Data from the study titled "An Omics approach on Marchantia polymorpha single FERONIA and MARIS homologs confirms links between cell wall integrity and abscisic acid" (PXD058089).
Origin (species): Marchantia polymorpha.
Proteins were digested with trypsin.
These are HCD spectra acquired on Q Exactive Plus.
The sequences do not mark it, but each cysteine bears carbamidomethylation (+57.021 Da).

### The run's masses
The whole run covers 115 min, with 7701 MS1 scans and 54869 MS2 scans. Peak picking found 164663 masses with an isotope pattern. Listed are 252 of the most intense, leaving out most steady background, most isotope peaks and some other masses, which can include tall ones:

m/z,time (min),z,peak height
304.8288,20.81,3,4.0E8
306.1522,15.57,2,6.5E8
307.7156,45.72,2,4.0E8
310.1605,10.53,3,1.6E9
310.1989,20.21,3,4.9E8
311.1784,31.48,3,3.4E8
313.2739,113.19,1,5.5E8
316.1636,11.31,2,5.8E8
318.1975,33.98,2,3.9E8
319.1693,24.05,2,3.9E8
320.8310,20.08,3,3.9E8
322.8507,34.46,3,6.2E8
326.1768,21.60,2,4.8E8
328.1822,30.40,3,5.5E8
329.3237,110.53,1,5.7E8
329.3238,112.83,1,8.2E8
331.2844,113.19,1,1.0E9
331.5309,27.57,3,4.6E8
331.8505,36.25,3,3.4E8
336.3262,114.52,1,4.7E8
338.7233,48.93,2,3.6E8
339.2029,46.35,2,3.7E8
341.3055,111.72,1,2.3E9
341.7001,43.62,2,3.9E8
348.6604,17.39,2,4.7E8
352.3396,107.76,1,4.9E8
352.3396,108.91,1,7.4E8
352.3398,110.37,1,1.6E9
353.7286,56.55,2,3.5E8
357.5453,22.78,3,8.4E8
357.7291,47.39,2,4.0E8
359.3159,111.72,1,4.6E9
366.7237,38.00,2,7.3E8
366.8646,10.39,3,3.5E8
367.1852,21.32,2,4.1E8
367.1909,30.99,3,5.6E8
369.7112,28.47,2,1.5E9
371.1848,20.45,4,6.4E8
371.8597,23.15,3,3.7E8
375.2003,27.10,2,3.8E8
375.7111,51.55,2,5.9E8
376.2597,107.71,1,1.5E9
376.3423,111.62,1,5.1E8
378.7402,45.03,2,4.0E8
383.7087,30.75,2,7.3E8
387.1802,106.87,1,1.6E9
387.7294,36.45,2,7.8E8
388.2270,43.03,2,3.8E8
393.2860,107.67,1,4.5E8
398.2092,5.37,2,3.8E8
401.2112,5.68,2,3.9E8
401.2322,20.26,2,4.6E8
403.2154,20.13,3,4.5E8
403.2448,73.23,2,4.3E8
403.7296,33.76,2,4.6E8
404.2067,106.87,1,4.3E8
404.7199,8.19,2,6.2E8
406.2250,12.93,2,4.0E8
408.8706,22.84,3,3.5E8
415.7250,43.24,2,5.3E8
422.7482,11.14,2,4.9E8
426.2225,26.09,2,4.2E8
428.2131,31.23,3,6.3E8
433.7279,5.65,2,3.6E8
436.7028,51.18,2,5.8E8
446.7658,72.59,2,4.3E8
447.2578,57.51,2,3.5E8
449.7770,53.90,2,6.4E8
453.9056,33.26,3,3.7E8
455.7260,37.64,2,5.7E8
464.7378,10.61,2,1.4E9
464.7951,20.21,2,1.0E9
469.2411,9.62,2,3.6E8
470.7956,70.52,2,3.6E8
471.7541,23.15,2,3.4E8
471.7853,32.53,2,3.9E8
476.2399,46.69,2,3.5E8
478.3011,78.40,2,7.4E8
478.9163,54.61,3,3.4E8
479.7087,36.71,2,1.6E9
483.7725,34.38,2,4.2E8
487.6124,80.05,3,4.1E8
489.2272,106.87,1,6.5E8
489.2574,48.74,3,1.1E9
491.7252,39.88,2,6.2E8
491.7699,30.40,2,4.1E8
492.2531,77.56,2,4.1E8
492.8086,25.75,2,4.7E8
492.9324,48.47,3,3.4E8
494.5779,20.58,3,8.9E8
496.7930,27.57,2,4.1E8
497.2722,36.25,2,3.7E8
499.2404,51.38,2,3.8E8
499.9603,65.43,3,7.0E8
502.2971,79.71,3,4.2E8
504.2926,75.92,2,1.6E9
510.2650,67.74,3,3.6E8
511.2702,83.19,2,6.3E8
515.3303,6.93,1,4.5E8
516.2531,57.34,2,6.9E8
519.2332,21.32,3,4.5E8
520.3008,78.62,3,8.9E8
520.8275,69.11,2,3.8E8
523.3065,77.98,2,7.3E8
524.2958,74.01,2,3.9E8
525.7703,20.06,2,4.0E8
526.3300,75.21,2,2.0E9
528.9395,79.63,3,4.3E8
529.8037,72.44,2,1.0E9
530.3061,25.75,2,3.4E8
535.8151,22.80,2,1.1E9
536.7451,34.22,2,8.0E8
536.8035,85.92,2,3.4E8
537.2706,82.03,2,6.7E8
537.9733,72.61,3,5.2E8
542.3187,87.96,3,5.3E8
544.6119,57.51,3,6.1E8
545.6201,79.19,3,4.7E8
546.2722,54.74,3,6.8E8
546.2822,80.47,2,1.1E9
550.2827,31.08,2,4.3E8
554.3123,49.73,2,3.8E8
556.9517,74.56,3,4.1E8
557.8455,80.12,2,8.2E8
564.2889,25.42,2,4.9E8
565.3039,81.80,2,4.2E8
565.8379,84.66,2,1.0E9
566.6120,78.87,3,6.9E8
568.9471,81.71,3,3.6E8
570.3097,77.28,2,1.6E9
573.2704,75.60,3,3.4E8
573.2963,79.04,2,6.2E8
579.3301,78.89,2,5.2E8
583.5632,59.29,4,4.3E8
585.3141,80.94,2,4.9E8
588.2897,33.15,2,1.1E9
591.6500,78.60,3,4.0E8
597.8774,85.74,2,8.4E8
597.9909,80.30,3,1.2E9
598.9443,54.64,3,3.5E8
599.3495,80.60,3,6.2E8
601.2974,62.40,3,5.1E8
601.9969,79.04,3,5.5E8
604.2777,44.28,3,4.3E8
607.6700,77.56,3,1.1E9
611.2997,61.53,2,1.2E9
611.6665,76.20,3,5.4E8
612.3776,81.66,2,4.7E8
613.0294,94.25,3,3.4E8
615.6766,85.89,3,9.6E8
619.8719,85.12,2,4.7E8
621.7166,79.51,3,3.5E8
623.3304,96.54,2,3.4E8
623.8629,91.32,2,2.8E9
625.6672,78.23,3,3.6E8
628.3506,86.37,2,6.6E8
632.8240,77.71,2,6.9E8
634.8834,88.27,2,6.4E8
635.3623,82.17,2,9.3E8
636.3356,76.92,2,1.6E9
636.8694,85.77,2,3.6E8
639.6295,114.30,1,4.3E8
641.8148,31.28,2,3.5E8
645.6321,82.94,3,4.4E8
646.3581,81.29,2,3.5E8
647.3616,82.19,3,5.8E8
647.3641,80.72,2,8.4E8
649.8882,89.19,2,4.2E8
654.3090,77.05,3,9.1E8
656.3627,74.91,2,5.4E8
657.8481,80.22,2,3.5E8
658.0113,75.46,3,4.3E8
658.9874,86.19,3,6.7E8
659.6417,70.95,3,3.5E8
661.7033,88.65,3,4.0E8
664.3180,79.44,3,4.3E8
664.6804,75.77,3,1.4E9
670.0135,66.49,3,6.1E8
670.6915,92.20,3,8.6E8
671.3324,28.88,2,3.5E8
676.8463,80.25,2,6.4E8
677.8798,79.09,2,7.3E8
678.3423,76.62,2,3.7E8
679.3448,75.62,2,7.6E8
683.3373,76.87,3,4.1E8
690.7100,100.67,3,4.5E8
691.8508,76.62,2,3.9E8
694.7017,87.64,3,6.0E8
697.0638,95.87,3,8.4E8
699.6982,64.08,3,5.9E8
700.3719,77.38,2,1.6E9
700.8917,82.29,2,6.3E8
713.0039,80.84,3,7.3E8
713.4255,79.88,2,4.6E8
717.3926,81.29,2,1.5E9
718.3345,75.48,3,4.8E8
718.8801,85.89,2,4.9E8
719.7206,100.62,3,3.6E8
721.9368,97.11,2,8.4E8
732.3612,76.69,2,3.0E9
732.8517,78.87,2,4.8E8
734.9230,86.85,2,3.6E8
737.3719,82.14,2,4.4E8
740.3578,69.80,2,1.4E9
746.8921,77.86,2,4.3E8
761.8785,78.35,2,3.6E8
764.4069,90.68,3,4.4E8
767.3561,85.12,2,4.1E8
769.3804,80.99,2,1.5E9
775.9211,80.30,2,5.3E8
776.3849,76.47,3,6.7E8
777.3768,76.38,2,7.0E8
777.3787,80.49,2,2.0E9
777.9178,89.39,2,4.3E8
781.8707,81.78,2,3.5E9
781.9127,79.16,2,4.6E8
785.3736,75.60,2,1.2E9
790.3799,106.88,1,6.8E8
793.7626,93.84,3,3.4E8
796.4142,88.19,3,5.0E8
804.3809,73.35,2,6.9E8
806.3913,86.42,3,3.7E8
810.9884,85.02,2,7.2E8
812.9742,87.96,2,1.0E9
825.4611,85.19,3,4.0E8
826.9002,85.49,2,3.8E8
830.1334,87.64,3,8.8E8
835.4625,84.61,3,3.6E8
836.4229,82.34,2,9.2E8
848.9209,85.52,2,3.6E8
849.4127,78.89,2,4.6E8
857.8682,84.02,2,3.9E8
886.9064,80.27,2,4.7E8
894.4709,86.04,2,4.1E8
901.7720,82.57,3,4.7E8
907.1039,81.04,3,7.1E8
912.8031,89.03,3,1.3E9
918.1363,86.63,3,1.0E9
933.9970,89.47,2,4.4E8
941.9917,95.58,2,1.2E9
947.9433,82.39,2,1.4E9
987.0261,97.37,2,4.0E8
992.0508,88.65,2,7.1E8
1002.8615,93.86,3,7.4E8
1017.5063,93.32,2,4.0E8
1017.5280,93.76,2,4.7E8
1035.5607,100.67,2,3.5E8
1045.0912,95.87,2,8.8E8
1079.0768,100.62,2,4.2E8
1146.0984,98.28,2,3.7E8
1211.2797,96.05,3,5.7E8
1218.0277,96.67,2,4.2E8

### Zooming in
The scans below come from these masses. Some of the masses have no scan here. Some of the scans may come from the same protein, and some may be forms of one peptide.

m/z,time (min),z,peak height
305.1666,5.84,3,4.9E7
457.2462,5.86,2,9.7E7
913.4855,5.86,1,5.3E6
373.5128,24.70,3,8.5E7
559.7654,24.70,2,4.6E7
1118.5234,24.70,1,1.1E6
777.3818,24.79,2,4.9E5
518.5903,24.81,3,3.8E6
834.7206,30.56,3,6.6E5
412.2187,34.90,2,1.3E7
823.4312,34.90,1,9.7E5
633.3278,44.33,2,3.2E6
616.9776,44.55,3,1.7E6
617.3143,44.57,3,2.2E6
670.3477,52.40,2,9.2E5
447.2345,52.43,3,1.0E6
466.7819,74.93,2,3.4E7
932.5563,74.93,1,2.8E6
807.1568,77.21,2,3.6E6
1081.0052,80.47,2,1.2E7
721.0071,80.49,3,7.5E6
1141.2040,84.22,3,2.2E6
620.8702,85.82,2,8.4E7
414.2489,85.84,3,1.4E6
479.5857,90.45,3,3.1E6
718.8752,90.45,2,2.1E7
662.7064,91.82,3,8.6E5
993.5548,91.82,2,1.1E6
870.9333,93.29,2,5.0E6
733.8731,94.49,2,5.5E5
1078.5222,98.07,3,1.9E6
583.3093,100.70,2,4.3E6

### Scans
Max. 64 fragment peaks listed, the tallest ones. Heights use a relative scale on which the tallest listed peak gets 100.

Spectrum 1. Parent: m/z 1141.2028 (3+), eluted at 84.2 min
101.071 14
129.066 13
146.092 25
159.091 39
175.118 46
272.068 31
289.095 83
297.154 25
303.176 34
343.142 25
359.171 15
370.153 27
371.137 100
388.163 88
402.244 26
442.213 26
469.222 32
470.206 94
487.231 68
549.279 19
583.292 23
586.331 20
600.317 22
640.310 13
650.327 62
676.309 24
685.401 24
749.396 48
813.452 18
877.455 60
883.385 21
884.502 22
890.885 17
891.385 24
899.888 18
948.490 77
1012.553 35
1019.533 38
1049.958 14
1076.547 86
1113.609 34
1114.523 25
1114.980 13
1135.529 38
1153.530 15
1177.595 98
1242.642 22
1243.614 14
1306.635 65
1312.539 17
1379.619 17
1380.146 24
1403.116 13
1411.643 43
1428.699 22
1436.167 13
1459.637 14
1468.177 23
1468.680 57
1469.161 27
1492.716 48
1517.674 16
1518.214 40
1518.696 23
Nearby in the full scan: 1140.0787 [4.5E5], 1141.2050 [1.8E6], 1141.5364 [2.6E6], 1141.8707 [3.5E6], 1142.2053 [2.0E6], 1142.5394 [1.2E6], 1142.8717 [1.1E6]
Ion assignments: 175.118 y1+ | 303.176 y2+ | 402.244 y3+ | 549.279 y4+ | 650.327 y5+ | 749.396 y6+ | 877.455 y7+ | 948.490 y8+ | 1019.533 y9+ | 1076.547 y10+ | 1177.595 y11+ | 1306.635 y12+ | 1492.716 y13+ | 1411.643 y26++ | 1468.177 y27++ | 289.095 b2+ | 388.163 b3+ | 487.231 b4+ | 600.317 b5+ | 586.331 y5-CH4SO+ | 685.401 y6-CH4SO+ | 813.452 y7-CH4SO+ | 1012.553 y10-CH4SO+ | 1242.642 y12-CH4SO+ | 1403.116 y26-NH3++ | 272.068 b2-NH3+ | 370.153 b3-H2O+ | 371.137 b3-NH3+ | 469.222 b4-H2O+ | 470.206 b4-NH3+ | 583.292 b5-NH3+ | 640.310 b6-NH3+ | 676.309 b13-H2O++ | 899.888 b17-H2O++ | 1049.958 b19-NH3++ | 101.071 a1+ | 1135.529 precursor-NH3+++ | 129.066 GA internal | 359.171 CVV internal | 159.091 imm(W) | 1468.680 y27++ iso1
Match: QCVVIGSNTSAHDICSSLWETGAAQVTM[Oxidation]VQR
ID confidence: secure
Other possibilities: -
From: indole-3-pyruvate monooxygenase (Mp_6g01420, A0AAF6BME2)

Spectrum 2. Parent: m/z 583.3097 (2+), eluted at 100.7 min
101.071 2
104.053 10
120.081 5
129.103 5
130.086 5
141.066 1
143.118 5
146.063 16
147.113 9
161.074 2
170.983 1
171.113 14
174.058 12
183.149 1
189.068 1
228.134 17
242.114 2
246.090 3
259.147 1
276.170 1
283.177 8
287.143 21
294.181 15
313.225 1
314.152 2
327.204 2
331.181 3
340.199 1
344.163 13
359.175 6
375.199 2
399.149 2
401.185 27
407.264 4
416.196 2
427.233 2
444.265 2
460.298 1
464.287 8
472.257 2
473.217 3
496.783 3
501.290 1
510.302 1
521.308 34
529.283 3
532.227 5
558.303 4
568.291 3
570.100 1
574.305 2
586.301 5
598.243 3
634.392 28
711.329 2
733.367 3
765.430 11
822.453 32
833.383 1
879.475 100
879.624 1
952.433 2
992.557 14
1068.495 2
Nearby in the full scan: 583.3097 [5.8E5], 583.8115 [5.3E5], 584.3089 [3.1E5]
Ion assignments: no assignments
Match: unknown

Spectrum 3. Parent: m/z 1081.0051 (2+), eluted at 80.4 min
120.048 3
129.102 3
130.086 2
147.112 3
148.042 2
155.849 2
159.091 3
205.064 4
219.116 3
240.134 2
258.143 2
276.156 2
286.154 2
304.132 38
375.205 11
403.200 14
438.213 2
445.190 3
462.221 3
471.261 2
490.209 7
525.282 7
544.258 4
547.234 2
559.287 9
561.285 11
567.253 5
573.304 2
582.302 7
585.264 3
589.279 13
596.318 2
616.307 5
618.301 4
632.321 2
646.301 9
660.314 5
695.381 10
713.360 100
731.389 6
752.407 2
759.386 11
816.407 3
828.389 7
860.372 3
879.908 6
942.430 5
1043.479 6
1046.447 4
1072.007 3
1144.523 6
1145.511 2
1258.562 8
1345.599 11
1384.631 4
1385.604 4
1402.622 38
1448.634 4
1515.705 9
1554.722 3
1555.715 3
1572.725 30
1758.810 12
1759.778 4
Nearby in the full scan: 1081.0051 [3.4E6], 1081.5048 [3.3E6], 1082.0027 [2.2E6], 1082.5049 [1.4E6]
Ion assignments: 147.112 y1+ | 276.156 y2+ | 559.287 y4+ | 616.307 y5+ | 713.360 y6+ | 828.389 y7+ | 942.430 y8+ | 1043.479 y9+ | 1144.523 y10+ | 1258.562 y11+ | 1345.599 y12+ | 1402.622 y13+ | 1515.705 y14+ | 1572.725 y15+ | 1758.810 y16+ | 879.908 y16++ | 304.132 b3+ | 403.200 b4+ | 589.279 b5+ | 646.301 b6+ | 759.386 b7+ | 816.407 b8+ | 1448.634 b14+ | 130.086 y1-NH3+ | 258.143 y2-H2O+ | 1385.604 y13-NH3+ | 1554.722 y15-H2O+ | 1555.715 y15-NH3+ | 240.134 b3-CH4SO+ | 525.282 b5-CH4SO+ | 582.302 b6-CH4SO+ | 752.407 b8-CH4SO+ | 129.102 a2+ | 375.205 a4+ | 561.285 a5+ | 618.301 a6+ | 731.389 a7+ | 1072.007 precursor-H2O++ | 205.064 GM[Oxidation] internal | 286.154 VW internal | 438.213 PGPW internal | 490.209 GM[Oxidation]VW internal | 567.253 PGPWE internal | 159.091 imm(W)
Match: VGM[Oxidation]VWGLGSNTTNDPGPWEK
ID confidence: secure
Other possibilities: -
From: indole-3-pyruvate monooxygenase (Mp_6g01420, A0AAF6BME2)

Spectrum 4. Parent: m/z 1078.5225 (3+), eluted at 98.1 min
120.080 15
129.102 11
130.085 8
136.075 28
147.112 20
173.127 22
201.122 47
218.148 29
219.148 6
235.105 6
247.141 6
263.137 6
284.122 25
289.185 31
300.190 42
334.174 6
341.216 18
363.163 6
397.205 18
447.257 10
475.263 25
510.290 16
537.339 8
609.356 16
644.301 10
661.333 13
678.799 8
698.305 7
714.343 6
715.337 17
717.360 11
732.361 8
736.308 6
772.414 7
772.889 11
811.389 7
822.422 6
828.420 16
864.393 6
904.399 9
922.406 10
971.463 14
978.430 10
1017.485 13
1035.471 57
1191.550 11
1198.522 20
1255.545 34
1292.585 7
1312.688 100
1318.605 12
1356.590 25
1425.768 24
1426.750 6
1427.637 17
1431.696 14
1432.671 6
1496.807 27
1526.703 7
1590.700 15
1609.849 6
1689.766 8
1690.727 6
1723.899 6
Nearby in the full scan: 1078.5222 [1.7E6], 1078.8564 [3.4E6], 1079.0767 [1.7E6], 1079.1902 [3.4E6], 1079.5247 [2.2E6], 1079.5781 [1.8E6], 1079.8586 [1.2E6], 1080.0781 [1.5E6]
Ion assignments: 147.112 y1+ | 218.148 y2+ | 289.185 y3+ | 475.263 y4+ | 717.360 y6+ | 864.393 y7+ | 978.430 y8+ | 1198.522 y10+ | 1255.545 y11+ | 1356.590 y12+ | 678.799 y12++ | 1427.637 y13+ | 1590.700 y14+ | 1689.766 y15+ | 201.122 b2+ | 300.190 b3+ | 447.257 b4+ | 922.406 b9+ | 1318.605 b13+ | 1431.696 b14+ | 129.102 y1-H2O+ | 130.085 y1-NH3+ | 971.463 y9-CH4SO+ | 1191.550 y11-CH4SO+ | 1292.585 y12-CH4SO+ | 904.399 b9-H2O+ | 1017.485 b10-H2O+ | 173.127 a2+ | 219.148 VF-CO internal | 235.105 FS internal | 247.141 VF internal | 263.137 VY internal | 284.122 PAD internal | 334.174 VFS internal | 397.205 LPAD internal | 510.290 PADLI internal | 609.356 PADLIV internal | 120.080 imm(F) | 136.075 imm(Y)
Match: SIVFSDGSELPADLIVYATGYGNM[Oxidation]NQWAAK
ID confidence: secure
Other possibilities: -
From: indole-3-pyruvate monooxygenase (Mp_6g01420, A0AAF6BME2)

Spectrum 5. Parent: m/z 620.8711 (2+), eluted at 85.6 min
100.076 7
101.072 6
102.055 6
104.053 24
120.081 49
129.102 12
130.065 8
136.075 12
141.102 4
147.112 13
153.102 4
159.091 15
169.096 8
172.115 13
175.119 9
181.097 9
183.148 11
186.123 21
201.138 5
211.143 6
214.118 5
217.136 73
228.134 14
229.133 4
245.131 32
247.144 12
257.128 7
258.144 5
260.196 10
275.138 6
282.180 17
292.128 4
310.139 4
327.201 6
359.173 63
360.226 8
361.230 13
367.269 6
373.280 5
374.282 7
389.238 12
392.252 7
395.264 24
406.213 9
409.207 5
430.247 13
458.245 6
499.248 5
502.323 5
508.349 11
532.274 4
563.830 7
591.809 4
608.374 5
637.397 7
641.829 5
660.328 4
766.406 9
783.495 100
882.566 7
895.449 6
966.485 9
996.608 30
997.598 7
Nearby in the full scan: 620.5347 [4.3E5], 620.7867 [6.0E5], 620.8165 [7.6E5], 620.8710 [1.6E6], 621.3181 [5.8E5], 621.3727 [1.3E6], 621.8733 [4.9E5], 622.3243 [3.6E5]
Ion assignments: 147.112 y1+ | 389.238 y3+ | 502.323 y4+ | 783.495 y7+ | 392.252 y7++ | 882.566 y8+ | 996.608 y9+ | 245.131 b2+ | 359.173 b3+ | 458.245 b4+ | 129.102 y1-H2O+ | 258.144 y2-H2O+ | 217.136 a2+ | 430.247 a4+ | 141.102 PA-CO internal | 169.096 PA internal | 186.123 NV-CO internal | 214.118 NV internal | 228.134 LN internal | 282.180 PAL internal | 327.201 LNV internal | 395.264 PALI internal | 508.349 PALII internal | 102.055 imm(E) | 104.053 imm(M)
Match: MLNVPALIIEK
ID confidence: secure
Other possibilities: -
From: indole-3-pyruvate monooxygenase (Mp_6g01420, A0AAF6BME2)

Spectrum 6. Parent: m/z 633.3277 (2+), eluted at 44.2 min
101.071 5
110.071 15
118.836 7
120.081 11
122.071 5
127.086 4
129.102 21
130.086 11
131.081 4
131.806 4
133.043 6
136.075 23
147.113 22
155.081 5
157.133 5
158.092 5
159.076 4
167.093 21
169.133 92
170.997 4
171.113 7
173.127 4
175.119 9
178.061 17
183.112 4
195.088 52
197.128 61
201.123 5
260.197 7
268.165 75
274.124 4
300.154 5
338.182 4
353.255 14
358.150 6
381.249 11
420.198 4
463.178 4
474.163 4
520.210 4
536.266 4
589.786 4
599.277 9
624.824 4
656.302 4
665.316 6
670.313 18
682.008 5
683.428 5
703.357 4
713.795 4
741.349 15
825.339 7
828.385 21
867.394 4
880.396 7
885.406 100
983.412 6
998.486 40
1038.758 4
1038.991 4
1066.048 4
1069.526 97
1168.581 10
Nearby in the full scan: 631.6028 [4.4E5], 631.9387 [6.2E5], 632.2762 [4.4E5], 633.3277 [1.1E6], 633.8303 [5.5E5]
Ion assignments: 175.119 y1+ | 338.182 y2+ | 599.277 y5+ | 670.313 y6+ | 741.349 y7+ | 828.385 y8+ | 885.406 y9+ | 998.486 y10+ | 1069.526 y11+ | 197.128 b2+ | 268.165 b3+ | 381.249 b4+ | 158.092 y1-NH3+ | 867.394 y9-H2O+ | 169.133 a2+ | 353.255 a4+ | 131.081 SA-CO internal | 159.076 SA internal | 171.113 VA internal | 136.075 imm(Y)
Match: PVALGSAASSSYR
ID confidence: secure
Other possibilities: -
From: t-SNARE coiled-coil homology domain-containing protein (AXG93_2117s1000, A0A176VPD5)

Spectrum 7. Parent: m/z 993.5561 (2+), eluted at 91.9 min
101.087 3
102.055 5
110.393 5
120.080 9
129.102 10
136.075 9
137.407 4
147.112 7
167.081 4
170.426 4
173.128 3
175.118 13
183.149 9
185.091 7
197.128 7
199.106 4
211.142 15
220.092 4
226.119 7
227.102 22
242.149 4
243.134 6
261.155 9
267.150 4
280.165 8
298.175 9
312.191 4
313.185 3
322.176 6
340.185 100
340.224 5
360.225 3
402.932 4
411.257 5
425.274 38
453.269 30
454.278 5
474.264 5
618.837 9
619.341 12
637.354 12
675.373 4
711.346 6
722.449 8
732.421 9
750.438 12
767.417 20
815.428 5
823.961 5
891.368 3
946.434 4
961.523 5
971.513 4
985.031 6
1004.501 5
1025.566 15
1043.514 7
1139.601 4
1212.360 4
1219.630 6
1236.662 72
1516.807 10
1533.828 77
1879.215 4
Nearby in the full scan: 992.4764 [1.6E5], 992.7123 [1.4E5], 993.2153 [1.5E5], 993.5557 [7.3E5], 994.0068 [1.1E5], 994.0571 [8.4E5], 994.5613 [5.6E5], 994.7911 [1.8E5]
Ion assignments: 147.112 y1+ | 261.155 y2+ | 360.225 y3+ | 474.264 y4+ | 815.428 y7+ | 1025.566 y9+ | 1139.601 y10+ | 1236.662 y11+ | 618.837 y11++ | 675.373 y12++ | 1533.828 y14+ | 767.417 y14++ | 823.961 y15++ | 211.142 b2+ | 340.185 b3+ | 453.269 b4+ | 637.354 b6+ | 750.438 b7+ | 961.523 b9+ | 129.102 y1-H2O+ | 1219.630 y11-NH3+ | 1516.807 y14-NH3+ | 322.176 b3-H2O+ | 619.341 b6-H2O+ | 732.421 b7-H2O+ | 183.149 a2+ | 312.191 a3+ | 425.274 a4+ | 985.031 precursor-NH3++ | 167.081 PS-H2O internal | 185.091 PS internal | 199.106 PE-CO internal | 227.102 PE internal | 243.134 EI internal | 280.165 IPS-H2O internal | 298.175 IPS internal | 411.257 IPSI internal | 102.055 imm(E)
Match: LPEIPSIPNPLNNLNVNK
ID confidence: secure
Other possibilities: -
From: Uncharacterized protein (AXG93_684s1370, A0A176W709)

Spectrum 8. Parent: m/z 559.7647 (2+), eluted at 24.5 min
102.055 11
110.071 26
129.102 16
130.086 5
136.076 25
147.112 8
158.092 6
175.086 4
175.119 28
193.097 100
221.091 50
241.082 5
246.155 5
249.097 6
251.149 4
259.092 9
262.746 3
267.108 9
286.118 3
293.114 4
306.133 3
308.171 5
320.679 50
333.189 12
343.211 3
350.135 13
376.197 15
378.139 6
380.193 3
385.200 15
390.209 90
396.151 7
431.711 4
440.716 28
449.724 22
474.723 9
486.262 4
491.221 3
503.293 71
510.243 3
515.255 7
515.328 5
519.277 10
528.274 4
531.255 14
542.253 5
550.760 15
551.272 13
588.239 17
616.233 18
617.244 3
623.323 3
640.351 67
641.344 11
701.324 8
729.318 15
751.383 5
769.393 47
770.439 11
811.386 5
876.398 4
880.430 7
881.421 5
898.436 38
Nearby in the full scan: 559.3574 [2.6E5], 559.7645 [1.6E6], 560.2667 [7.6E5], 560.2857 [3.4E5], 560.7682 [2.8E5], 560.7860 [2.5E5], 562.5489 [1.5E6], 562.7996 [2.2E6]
Ion assignments: 175.119 y1+ | 246.155 y2+ | 333.189 y3+ | 390.209 y4+ | 503.293 y5+ | 640.351 y6+ | 320.679 y6++ | 769.393 y7+ | 385.200 y7++ | 898.436 y8+ | 449.724 y8++ | 531.255 y9++ | 221.091 b2+ | 350.135 b3+ | 616.233 b5+ | 729.318 b6+ | 158.092 y1-NH3+ | 486.262 y5-NH3+ | 623.323 y6-NH3+ | 751.383 y7-H2O+ | 376.197 y7-H2O++ | 880.430 y8-H2O+ | 440.716 y8-H2O++ | 193.097 a2+ | 588.239 a5+ | 701.324 a6+ | 550.760 precursor-H2O++ | 241.082 EE-H2O internal | 249.097 EH-H2O internal | 251.149 HL internal | 259.092 EE internal | 267.108 EH internal | 293.114 YE internal | 308.171 HLG internal | 378.139 EEH-H2O internal | 380.193 EHL internal | 396.151 EEH internal | 102.055 imm(E) | 110.071 imm(H) | 136.076 imm(Y)
Match: GYEEHLGSAR
ID confidence: secure
Other possibilities: -
From: indole-3-pyruvate monooxygenase (Mp_6g01420, A0AAF6BME2)

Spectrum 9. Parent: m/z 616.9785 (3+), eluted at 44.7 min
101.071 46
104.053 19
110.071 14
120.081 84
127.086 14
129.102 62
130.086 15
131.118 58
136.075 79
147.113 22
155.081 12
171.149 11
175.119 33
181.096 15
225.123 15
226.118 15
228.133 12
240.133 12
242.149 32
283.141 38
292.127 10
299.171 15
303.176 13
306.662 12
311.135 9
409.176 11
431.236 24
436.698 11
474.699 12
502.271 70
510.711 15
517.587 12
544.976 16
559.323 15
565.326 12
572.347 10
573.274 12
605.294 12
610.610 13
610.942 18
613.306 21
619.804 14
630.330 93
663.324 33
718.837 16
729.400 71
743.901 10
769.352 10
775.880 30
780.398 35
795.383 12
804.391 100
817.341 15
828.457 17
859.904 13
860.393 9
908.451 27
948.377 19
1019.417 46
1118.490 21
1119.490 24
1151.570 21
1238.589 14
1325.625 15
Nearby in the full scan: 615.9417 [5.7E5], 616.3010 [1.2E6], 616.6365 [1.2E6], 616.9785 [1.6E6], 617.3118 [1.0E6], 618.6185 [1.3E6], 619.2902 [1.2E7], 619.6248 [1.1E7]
Ion assignments: 175.119 y1+ | 780.398 y6+ | 908.451 y7+ | 1151.570 y10+ | 619.804 y11++ | 663.324 y12++ | 775.880 y14++ | 517.587 y14+++ | 804.391 y15++ | 242.149 b2+ | 299.171 b3+ | 718.837 y13-NH3++ | 795.383 y15-H2O++ | 859.904 y16-NH3++ | 225.123 b2-NH3+ | 283.141 QGP internal | 101.071 imm(Q) | 120.081 imm(F)
Match: LQGPQSSGSVQSEFNKR
ID confidence: secure
Other possibilities: -
From: t-SNARE coiled-coil homology domain-containing protein (AXG93_2117s1000, A0A176VPD5)

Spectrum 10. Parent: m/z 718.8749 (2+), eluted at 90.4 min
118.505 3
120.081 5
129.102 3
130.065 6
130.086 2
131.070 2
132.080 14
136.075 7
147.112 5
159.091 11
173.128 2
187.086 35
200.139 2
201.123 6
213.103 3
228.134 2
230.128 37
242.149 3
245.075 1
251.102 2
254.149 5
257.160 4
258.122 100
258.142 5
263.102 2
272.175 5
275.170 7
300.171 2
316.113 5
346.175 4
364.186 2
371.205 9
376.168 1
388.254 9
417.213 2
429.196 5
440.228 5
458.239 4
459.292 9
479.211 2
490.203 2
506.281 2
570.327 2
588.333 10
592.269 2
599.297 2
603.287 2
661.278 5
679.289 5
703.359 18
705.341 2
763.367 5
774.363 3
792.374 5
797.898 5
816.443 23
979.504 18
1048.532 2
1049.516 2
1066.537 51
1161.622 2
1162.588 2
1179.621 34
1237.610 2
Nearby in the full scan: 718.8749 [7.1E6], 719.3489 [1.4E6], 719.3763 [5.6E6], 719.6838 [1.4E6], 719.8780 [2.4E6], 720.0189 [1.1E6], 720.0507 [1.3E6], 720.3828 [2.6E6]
Ion assignments: 147.112 y1+ | 275.170 y2+ | 388.254 y3+ | 459.292 y4+ | 588.333 y5+ | 703.359 y6+ | 816.443 y7+ | 979.504 y8+ | 1066.537 y9+ | 1179.621 y10+ | 258.122 b2+ | 371.205 b3+ | 458.239 b4+ | 129.102 y1-H2O+ | 130.086 y1-NH3+ | 257.160 y2-H2O+ | 258.142 y2-NH3+ | 570.327 y5-H2O+ | 1048.532 y9-H2O+ | 1049.516 y9-NH3+ | 440.228 b4-H2O+ | 603.287 b5-H2O+ | 230.128 a2+ | 173.128 LS-CO internal | 201.123 LS internal | 242.149 LQ internal | 245.075 DE internal | 251.102 SY internal | 272.175 WL-CO internal | 300.171 WL internal | 316.113 DEA internal | 346.175 LSY-H2O internal | 364.186 LSY internal | 429.196 LDEA internal | 479.211 SYLD internal | 136.075 imm(Y) | 159.091 imm(W)
Match: AWLSYLDEALQK
ID confidence: secure
Other possibilities: -
From: indole-3-pyruvate monooxygenase (Mp_6g01420, A0AAF6BME2)

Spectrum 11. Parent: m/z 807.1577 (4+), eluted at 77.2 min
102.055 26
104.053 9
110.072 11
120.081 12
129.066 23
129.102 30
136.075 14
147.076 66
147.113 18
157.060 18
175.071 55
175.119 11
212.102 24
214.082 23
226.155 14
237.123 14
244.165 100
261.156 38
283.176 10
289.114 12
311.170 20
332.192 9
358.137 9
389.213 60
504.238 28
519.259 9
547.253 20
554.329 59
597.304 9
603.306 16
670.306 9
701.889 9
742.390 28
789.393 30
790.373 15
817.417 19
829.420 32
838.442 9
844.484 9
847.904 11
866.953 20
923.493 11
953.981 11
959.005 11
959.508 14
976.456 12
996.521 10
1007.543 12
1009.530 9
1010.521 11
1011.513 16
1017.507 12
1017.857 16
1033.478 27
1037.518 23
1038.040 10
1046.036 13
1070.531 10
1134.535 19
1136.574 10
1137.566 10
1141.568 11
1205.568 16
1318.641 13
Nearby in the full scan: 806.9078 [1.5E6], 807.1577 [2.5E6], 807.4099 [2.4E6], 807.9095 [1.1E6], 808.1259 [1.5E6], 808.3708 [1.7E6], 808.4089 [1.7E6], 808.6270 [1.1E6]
Ion assignments: 147.113 y1+ | 244.165 y2+ | 554.329 y5+ | 742.390 y7+ | 829.420 y8+ | 976.456 y9+ | 1033.478 y10+ | 1134.535 y11+ | 1205.568 y12+ | 1318.641 y13+ | 1017.507 y29+++ | 175.071 b2+ | 289.114 b4+ | 847.904 b16++ | 603.306 b17+++ | 953.981 b18++ | 1010.521 b19++ | 1046.036 b20++ | 129.102 y1-H2O+ | 226.155 y2-H2O+ | 1070.531 y11-CH4SO+ | 1141.568 y12-CH4SO+ | 157.060 b2-H2O+ | 214.082 b3-H2O+ | 358.137 b5-H2O+ | 1037.518 b20-NH3++ | 147.076 a2+ | 212.102 PN internal | 311.170 PNV internal | 102.055 imm(E) | 104.053 imm(M) | 110.072 imm(H)
Match: SSGGSESETIQLRPQHLVLATGM[Oxidation]SGMPNVPK via the M+1 peak
ID confidence: probable
Other possibilities: -
From: indole-3-pyruvate monooxygenase (Mp_6g01420, A0AAF6BME2)

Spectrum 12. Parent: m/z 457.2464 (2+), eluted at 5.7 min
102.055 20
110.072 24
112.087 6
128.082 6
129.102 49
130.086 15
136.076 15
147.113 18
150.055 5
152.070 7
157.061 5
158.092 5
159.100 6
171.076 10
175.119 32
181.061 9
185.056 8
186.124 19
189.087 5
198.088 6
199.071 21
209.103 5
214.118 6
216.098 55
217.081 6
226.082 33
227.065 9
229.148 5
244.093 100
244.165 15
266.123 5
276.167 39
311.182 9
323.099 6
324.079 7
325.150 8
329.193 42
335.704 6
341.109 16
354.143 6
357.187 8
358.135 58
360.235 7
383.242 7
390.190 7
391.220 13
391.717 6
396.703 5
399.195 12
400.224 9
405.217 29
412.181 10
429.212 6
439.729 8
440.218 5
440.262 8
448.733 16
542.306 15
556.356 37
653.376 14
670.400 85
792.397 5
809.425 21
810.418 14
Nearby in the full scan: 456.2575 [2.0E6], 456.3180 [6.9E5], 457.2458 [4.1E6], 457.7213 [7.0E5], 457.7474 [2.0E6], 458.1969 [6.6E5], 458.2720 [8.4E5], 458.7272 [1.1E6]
Ion assignments: 147.113 y1+ | 360.235 y3+ | 229.148 y4++ | 556.356 y5+ | 670.400 y6+ | 335.704 y6++ | 400.224 y7++ | 244.093 b2+ | 358.135 b3+ | 129.102 y1-H2O+ | 130.086 y1-NH3+ | 440.262 y4-NH3+ | 653.376 y6-NH3+ | 391.220 y7-H2O++ | 226.082 b2-H2O+ | 227.065 b2-NH3+ | 341.109 b3-NH3+ | 216.098 a2+ | 448.733 precursor-NH3++ | 186.124 NV-CO internal | 214.118 NV internal | 311.182 PGR internal | 102.055 imm(E) | 112.087 imm(R-NH3)
Match: NENVPGRK
ID confidence: secure
Other possibilities: -
From: indole-3-pyruvate monooxygenase (Mp_6g01420, A0AAF6BME2)

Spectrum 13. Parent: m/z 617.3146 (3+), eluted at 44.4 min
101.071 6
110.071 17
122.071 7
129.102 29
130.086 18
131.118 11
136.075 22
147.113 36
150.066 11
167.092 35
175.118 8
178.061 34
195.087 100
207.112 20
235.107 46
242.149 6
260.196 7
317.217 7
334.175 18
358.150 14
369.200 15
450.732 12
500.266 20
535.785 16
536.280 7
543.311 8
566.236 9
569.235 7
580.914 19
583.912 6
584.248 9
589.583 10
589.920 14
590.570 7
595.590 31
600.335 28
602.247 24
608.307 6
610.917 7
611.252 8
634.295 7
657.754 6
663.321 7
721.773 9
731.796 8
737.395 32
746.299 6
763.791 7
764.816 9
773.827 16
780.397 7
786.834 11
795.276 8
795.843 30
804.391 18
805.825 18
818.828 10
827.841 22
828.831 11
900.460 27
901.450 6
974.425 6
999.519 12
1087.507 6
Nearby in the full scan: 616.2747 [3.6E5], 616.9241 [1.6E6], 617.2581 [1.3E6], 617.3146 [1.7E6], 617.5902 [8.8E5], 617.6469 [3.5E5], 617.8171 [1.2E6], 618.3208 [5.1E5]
Ion assignments: 175.118 y1+ | 780.397 y6+ | 663.321 y12++ | 804.391 y15++ | 242.149 b2+ | 101.071 imm(Q)
Match: LQGPQSSGSVQSEFNKR via the M+1 peak
ID confidence: uncertain
Other possibilities: PFGRDSESSAELTRGLK (outside chance)
More than one peptide fits the precursor and some of the fragments.
From: t-SNARE coiled-coil homology domain-containing protein (AXG93_2117s1000, A0A176VPD5), if the peptide is right

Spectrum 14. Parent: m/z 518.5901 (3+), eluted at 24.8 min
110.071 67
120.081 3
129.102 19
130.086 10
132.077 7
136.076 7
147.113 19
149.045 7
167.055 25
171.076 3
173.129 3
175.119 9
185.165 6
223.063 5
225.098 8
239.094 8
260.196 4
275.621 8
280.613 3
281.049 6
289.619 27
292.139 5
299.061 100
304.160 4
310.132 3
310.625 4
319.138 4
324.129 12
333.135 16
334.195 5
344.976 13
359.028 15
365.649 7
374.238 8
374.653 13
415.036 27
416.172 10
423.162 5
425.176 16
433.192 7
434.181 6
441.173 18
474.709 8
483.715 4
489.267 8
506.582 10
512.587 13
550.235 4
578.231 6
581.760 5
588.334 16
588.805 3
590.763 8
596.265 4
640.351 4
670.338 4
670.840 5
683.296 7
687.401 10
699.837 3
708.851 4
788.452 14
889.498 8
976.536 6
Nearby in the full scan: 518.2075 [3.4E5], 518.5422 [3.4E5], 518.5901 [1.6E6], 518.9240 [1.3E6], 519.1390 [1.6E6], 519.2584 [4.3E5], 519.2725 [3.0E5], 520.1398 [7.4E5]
Ion assignments: 147.113 y1+ | 260.196 y2+ | 374.238 y3+ | 489.267 y4+ | 588.334 y5+ | 687.401 y6+ | 788.452 y7+ | 889.498 y8+ | 976.536 y9+ | 708.851 y13++ | 225.098 b2+ | 441.173 b4+ | 578.231 b5+ | 289.619 b5++ | 333.135 b6++ | 434.181 b8++ | 483.715 b9++ | 590.763 b11++ | 129.102 y1-H2O+ | 130.086 y1-NH3+ | 423.162 b4-H2O+ | 280.613 b5-H2O++ | 324.129 b6-H2O++ | 374.653 b7-H2O++ | 425.176 b8-H2O++ | 474.709 b9-H2O++ | 581.760 b11-H2O++ | 550.235 a5+ | 512.587 precursor-H2O+++ | 110.071 imm(H)
Match: HSSEHSTTVVDNLK
ID confidence: secure
Other possibilities: -
From: t-SNARE coiled-coil homology domain-containing protein (AXG93_2117s1000, A0A176VPD5)

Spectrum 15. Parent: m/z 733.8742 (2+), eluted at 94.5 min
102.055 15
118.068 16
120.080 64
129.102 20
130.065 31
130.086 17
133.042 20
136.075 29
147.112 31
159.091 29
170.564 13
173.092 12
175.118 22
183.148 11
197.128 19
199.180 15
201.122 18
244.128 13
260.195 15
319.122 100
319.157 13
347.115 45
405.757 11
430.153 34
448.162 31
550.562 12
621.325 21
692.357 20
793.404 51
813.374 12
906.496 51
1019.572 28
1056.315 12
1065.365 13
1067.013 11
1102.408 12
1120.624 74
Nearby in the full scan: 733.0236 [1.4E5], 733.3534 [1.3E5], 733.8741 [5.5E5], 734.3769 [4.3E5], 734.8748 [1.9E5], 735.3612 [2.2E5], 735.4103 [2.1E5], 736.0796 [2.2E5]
Ion assignments: 147.112 y1+ | 260.195 y2+ | 621.325 y5+ | 692.357 y6+ | 793.404 y7+ | 906.496 y8+ | 1019.572 y9+ | 1120.624 y10+ | 347.115 b2+ | 448.162 b3+ | 129.102 y1-H2O+ | 130.086 y1-NH3+ | 430.153 b3-H2O+ | 133.042 a1+ | 319.122 a2+ | 173.092 TA internal | 102.055 imm(E) | 159.091 imm(W)
Match: CWTLLTAMTELK
ID confidence: secure
Other possibilities: -
From: indole-3-pyruvate monooxygenase (Mp_6g01420, A0AAF6BME2)

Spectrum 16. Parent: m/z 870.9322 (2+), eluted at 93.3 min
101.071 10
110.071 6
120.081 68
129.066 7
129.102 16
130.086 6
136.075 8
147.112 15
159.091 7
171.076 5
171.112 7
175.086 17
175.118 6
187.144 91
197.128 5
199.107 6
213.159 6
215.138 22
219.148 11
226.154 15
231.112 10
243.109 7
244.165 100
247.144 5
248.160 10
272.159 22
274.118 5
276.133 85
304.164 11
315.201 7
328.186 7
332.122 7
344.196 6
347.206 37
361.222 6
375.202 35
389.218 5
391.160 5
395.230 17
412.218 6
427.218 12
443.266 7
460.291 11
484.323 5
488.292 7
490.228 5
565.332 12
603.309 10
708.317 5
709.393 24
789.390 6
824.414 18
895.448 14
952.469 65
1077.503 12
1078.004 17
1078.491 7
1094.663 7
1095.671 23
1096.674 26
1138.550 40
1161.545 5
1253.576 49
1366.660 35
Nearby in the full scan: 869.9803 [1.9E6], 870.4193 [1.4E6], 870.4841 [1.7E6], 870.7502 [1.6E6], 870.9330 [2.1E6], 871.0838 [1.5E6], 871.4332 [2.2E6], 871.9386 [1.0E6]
Ion assignments: 147.112 y1+ | 248.160 y2+ | 395.230 y3+ | 565.332 y5+ | 709.393 y7+ | 824.414 y8+ | 895.448 y9+ | 952.469 y10+ | 1138.550 y11+ | 1253.576 y12+ | 1366.660 y13+ | 129.066 b2+ | 276.133 b3+ | 375.202 b4+ | 603.309 b6+ | 789.390 b7+ | 129.102 y1-H2O+ | 130.086 y1-NH3+ | 101.071 a2+ | 347.206 a4+ | 171.112 GL internal | 213.159 VL internal | 219.148 FV-CO internal | 247.144 FV internal | 304.164 GFV internal | 328.186 VLD internal | 120.081 imm(F) | 159.091 imm(W)
Match: AGFVLDWGADGSGLFTK
ID confidence: secure
Other possibilities: -
From: indole-3-pyruvate monooxygenase (Mp_6g01420, A0AAF6BME2)

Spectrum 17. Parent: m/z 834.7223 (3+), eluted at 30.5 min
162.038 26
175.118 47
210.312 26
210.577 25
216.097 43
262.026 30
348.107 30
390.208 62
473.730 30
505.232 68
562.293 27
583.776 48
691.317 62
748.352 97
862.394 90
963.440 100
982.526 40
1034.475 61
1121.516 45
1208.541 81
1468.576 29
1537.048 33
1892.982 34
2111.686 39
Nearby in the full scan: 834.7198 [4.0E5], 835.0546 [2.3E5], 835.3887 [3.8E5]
Ion assignments: 175.118 y1+ | 390.208 y4+ | 505.232 y5+ | 748.352 y8+ | 862.394 y9+ | 963.440 y10+ | 1034.475 y11+ | 1121.516 y12+ | 1208.541 y13+ | 562.293 b5+ | 583.776 b12++ | 691.317 b14++ | 216.097 SQ internal
Match: KSQAFSGSATNSQSSATNGSVDGSAR
ID confidence: probable
Other possibilities: -
From: t-SNARE coiled-coil homology domain-containing protein (AXG93_2117s1000, A0A176VPD5)

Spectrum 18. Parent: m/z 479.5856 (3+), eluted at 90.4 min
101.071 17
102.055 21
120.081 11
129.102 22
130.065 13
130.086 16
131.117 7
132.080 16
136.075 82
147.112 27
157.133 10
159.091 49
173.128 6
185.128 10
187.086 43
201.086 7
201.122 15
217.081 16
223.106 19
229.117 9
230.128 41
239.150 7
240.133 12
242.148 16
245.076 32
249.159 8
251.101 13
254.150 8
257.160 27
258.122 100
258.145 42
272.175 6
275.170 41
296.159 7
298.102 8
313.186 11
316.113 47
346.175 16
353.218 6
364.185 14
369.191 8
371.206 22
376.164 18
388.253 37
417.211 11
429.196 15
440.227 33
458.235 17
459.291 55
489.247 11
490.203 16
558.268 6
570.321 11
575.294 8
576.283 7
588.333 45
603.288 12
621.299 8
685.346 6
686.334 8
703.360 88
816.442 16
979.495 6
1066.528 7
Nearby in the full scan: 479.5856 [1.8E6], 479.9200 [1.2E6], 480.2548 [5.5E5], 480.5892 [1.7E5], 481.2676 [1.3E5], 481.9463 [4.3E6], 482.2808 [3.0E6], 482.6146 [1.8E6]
Same neutral mass as scan 10, in a different charge state and at about the same time. Recurring here: scan 10's y2+, y3+, y4+, y5+, y6+, y7+, y8+ and y9+.
Ion assignments: 147.112 y1+ | 275.170 y2+ | 388.253 y3+ | 459.291 y4+ | 588.333 y5+ | 703.360 y6+ | 816.442 y7+ | 979.495 y8+ | 1066.528 y9+ | 258.122 b2+ | 371.206 b3+ | 458.235 b4+ | 621.299 b5+ | 129.102 y1-H2O+ | 130.086 y1-NH3+ | 257.160 y2-H2O+ | 258.145 y2-NH3+ | 570.321 y5-H2O+ | 685.346 y6-H2O+ | 686.334 y6-NH3+ | 440.227 b4-H2O+ | 603.288 b5-H2O+ | 230.128 a2+ | 157.133 AL-CO internal | 173.128 LS-CO internal | 185.128 AL internal | 201.086 EA internal | 201.122 LS internal | 217.081 DE-CO internal | 223.106 SY-CO internal | 229.117 LD internal | 242.148 LQ internal | 245.076 DE internal | 251.101 SY internal | 298.102 DEA-H2O internal | 313.186 ALQ internal | 316.113 DEA internal | 346.175 LSY-H2O internal | 364.185 LSY internal | 429.196 LDEA internal | 101.071 imm(Q) | 102.055 imm(E) | 136.075 imm(Y) | 159.091 imm(W)
Match: AWLSYLDEALQK
ID confidence: secure
Other possibilities: -
From: indole-3-pyruvate monooxygenase (Mp_6g01420, A0AAF6BME2)

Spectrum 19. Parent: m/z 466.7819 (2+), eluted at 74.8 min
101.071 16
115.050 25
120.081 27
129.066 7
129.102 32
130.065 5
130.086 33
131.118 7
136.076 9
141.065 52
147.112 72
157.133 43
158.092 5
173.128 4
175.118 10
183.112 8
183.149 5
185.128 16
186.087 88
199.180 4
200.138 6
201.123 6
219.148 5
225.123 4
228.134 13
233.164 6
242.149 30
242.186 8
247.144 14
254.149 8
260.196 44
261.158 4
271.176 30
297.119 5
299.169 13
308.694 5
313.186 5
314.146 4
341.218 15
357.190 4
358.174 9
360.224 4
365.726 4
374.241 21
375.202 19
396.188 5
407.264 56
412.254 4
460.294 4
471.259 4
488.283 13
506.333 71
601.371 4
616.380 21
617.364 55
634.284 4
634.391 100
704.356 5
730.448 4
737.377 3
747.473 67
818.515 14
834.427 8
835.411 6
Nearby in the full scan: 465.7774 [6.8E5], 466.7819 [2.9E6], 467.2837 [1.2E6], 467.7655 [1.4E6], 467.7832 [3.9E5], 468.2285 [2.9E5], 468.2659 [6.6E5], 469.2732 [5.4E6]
Ion assignments: 147.112 y1+ | 260.196 y2+ | 407.264 y3+ | 506.333 y4+ | 634.391 y5+ | 747.473 y6+ | 374.241 y6++ | 818.515 y7+ | 115.050 b2+ | 186.087 b3+ | 299.169 b4+ | 129.102 y1-H2O+ | 130.086 y1-NH3+ | 242.186 y2-H2O+ | 617.364 y5-NH3+ | 730.448 y6-NH3+ | 365.726 y6-NH3++ | 158.092 a3+ | 271.176 a4+ | 129.066 GA internal | 157.133 AL-CO internal | 185.128 AL internal | 200.138 QV-CO internal | 219.148 VF-CO internal | 228.134 QV internal | 233.164 FL-CO internal | 242.149 LQ internal | 247.144 VF internal | 261.158 FL internal | 313.186 ALQ internal | 341.218 LQV internal | 360.224 VFL internal | 375.202 QVF internal | 412.254 ALQV internal | 488.283 LQVF internal | 101.071 imm(Q) | 120.081 imm(F)
Match: GGALQVFLK
ID confidence: secure
Other possibilities: -
From: indole-3-pyruvate monooxygenase (Mp_6g01420, A0AAF6BME2)

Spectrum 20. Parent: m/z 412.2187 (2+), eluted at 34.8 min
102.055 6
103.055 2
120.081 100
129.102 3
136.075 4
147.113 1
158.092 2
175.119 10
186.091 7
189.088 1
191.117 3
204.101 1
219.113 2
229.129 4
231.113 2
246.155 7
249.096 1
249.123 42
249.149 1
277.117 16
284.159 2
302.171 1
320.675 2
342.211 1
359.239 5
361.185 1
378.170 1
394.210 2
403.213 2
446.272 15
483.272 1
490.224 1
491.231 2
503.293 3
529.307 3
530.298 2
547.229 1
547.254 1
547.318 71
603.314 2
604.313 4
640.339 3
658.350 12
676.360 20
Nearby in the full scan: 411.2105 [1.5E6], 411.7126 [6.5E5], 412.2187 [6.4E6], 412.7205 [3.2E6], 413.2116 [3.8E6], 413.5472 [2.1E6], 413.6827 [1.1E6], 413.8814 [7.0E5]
Ion assignments: 175.119 y1+ | 246.155 y2+ | 359.239 y3+ | 446.272 y4+ | 547.318 y5+ | 676.360 y6+ | 277.117 b2+ | 158.092 y1-NH3+ | 229.129 y2-NH3+ | 342.211 y3-NH3+ | 529.307 y5-H2O+ | 658.350 y6-H2O+ | 249.123 a2+ | 403.213 precursor-H2O++ | 189.088 TS internal | 284.159 TSI-H2O internal | 302.171 TSI internal | 102.055 imm(E) | 120.081 imm(F)
Match: FETSIAR
ID confidence: secure
Other possibilities: -
From: indole-3-pyruvate monooxygenase (Mp_6g01420, A0AAF6BME2)

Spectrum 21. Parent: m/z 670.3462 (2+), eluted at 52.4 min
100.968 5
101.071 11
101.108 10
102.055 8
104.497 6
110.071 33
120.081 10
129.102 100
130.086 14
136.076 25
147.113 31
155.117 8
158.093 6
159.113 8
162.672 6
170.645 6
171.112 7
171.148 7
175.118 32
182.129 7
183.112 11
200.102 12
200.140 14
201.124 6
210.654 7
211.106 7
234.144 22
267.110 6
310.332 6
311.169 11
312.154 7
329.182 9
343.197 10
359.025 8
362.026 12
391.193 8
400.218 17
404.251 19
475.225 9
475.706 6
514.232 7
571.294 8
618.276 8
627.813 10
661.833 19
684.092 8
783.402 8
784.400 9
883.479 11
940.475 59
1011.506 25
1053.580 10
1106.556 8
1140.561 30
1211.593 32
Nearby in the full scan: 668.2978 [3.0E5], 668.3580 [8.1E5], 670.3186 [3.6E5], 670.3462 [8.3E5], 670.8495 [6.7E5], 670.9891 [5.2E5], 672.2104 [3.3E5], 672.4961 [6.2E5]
Ion assignments: 147.113 y1+ | 234.144 y2+ | 404.251 y4+ | 940.475 y8+ | 1011.506 y9+ | 1140.561 y10+ | 1211.593 y11+ | 200.140 b2+ | 329.182 b3+ | 400.218 b4+ | 1106.556 b10+ | 129.102 y1-H2O+ | 130.086 y1-NH3+ | 182.129 b2-H2O+ | 183.112 b2-NH3+ | 311.169 b3-H2O+ | 312.154 b3-NH3+ | 101.108 a1+ | 661.833 precursor-NH3++ | 171.112 GL internal | 201.124 LS internal | 102.055 imm(E) | 120.081 imm(F) | 136.076 imm(Y)
Match: KAEAPFYEGLSK
ID confidence: secure
Other possibilities: -
From: indole-3-pyruvate monooxygenase (Mp_6g01420, A0AAF6BME2)

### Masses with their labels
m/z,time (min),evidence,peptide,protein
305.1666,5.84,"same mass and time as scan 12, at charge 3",NENVPGRK,indole-3-pyruvate monooxygenase (A0AAF6BME2)
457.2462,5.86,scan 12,NENVPGRK,indole-3-pyruvate monooxygenase (A0AAF6BME2)
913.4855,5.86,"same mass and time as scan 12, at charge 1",NENVPGRK,indole-3-pyruvate monooxygenase (A0AAF6BME2)
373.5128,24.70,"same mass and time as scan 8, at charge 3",GYEEHLGSAR,indole-3-pyruvate monooxygenase (A0AAF6BME2)
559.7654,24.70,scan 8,GYEEHLGSAR,indole-3-pyruvate monooxygenase (A0AAF6BME2)
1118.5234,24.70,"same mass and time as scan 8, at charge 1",GYEEHLGSAR,indole-3-pyruvate monooxygenase (A0AAF6BME2)
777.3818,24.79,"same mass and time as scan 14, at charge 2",HSSEHSTTVVDNLK,t-SNARE coiled-coil homology domain-containing protein (A0A176VPD5)
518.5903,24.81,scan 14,HSSEHSTTVVDNLK,t-SNARE coiled-coil homology domain-containing protein (A0A176VPD5)
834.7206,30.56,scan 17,KSQAFSGSATNSQSSATNGSVDGSAR,t-SNARE coiled-coil homology domain-containing protein (A0A176VPD5)
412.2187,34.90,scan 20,FETSIAR,indole-3-pyruvate monooxygenase (A0AAF6BME2)
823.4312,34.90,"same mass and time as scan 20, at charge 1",FETSIAR,indole-3-pyruvate monooxygenase (A0AAF6BME2)
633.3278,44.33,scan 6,PVALGSAASSSYR,t-SNARE coiled-coil homology domain-containing protein (A0A176VPD5)
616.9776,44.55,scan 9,LQGPQSSGSVQSEFNKR,t-SNARE coiled-coil homology domain-containing protein (A0A176VPD5)
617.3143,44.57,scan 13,LQGPQSSGSVQSEFNKR via the M+1 peak (uncertain),"t-SNARE coiled-coil homology domain-containing protein (A0A176VPD5), if the peptide is right"
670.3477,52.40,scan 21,KAEAPFYEGLSK,indole-3-pyruvate monooxygenase (A0AAF6BME2)
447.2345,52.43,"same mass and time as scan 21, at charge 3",KAEAPFYEGLSK,indole-3-pyruvate monooxygenase (A0AAF6BME2)
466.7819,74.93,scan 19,GGALQVFLK,indole-3-pyruvate monooxygenase (A0AAF6BME2)
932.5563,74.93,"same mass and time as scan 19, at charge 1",GGALQVFLK,indole-3-pyruvate monooxygenase (A0AAF6BME2)
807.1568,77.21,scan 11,SSGGSESETIQLRPQHLVLATGM[Oxidation]SGMPNVPK via the M+1 peak,indole-3-pyruvate monooxygenase (A0AAF6BME2)
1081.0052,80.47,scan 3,VGM[Oxidation]VWGLGSNTTNDPGPWEK,indole-3-pyruvate monooxygenase (A0AAF6BME2)
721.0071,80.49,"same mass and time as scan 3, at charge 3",VGM[Oxidation]VWGLGSNTTNDPGPWEK,indole-3-pyruvate monooxygenase (A0AAF6BME2)
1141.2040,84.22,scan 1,QCVVIGSNTSAHDICSSLWETGAAQVTM[Oxidation]VQR,indole-3-pyruvate monooxygenase (A0AAF6BME2)
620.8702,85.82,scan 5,MLNVPALIIEK,indole-3-pyruvate monooxygenase (A0AAF6BME2)
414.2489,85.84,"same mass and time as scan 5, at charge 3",MLNVPALIIEK,indole-3-pyruvate monooxygenase (A0AAF6BME2)
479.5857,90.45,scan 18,AWLSYLDEALQK,indole-3-pyruvate monooxygenase (A0AAF6BME2)
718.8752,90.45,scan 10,AWLSYLDEALQK,indole-3-pyruvate monooxygenase (A0AAF6BME2)
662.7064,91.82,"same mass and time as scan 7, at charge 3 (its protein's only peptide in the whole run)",LPEIPSIPNPLNNLNVNK,Uncharacterized protein (A0A176W709) (rests on one peptide)
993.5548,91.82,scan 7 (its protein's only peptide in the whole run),LPEIPSIPNPLNNLNVNK,Uncharacterized protein (A0A176W709) (rests on one peptide)
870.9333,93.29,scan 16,AGFVLDWGADGSGLFTK,indole-3-pyruvate monooxygenase (A0AAF6BME2)
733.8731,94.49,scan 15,CWTLLTAMTELK,indole-3-pyruvate monooxygenase (A0AAF6BME2)
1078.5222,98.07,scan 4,SIVFSDGSELPADLIVYATGYGNM[Oxidation]NQWAAK,indole-3-pyruvate monooxygenase (A0AAF6BME2)
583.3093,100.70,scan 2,no label,-

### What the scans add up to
- Scans 1, 3, 4, 5, 8, 10, 11, 12, 15, 16, 18, 19, 20 and 21: 13 peptides of indole-3-pyruvate monooxygenase (Mp_6g01420, A0AAF6BME2). These scans cover residues 20-31, 93-108, 120-141, 147-154, 193-203, 287-317, 344-374, 429-457, 495-524 and 534-553 of its 608 residues.
- Scans 6, 9, 14 and 17: 4 peptides of t-SNARE coiled-coil homology domain-containing protein (AXG93_2117s1000, A0A176VPD5). These scans cover residues 233-245, 260-302 and 374-387 of its 676 residues. Scan 13 may belong here too.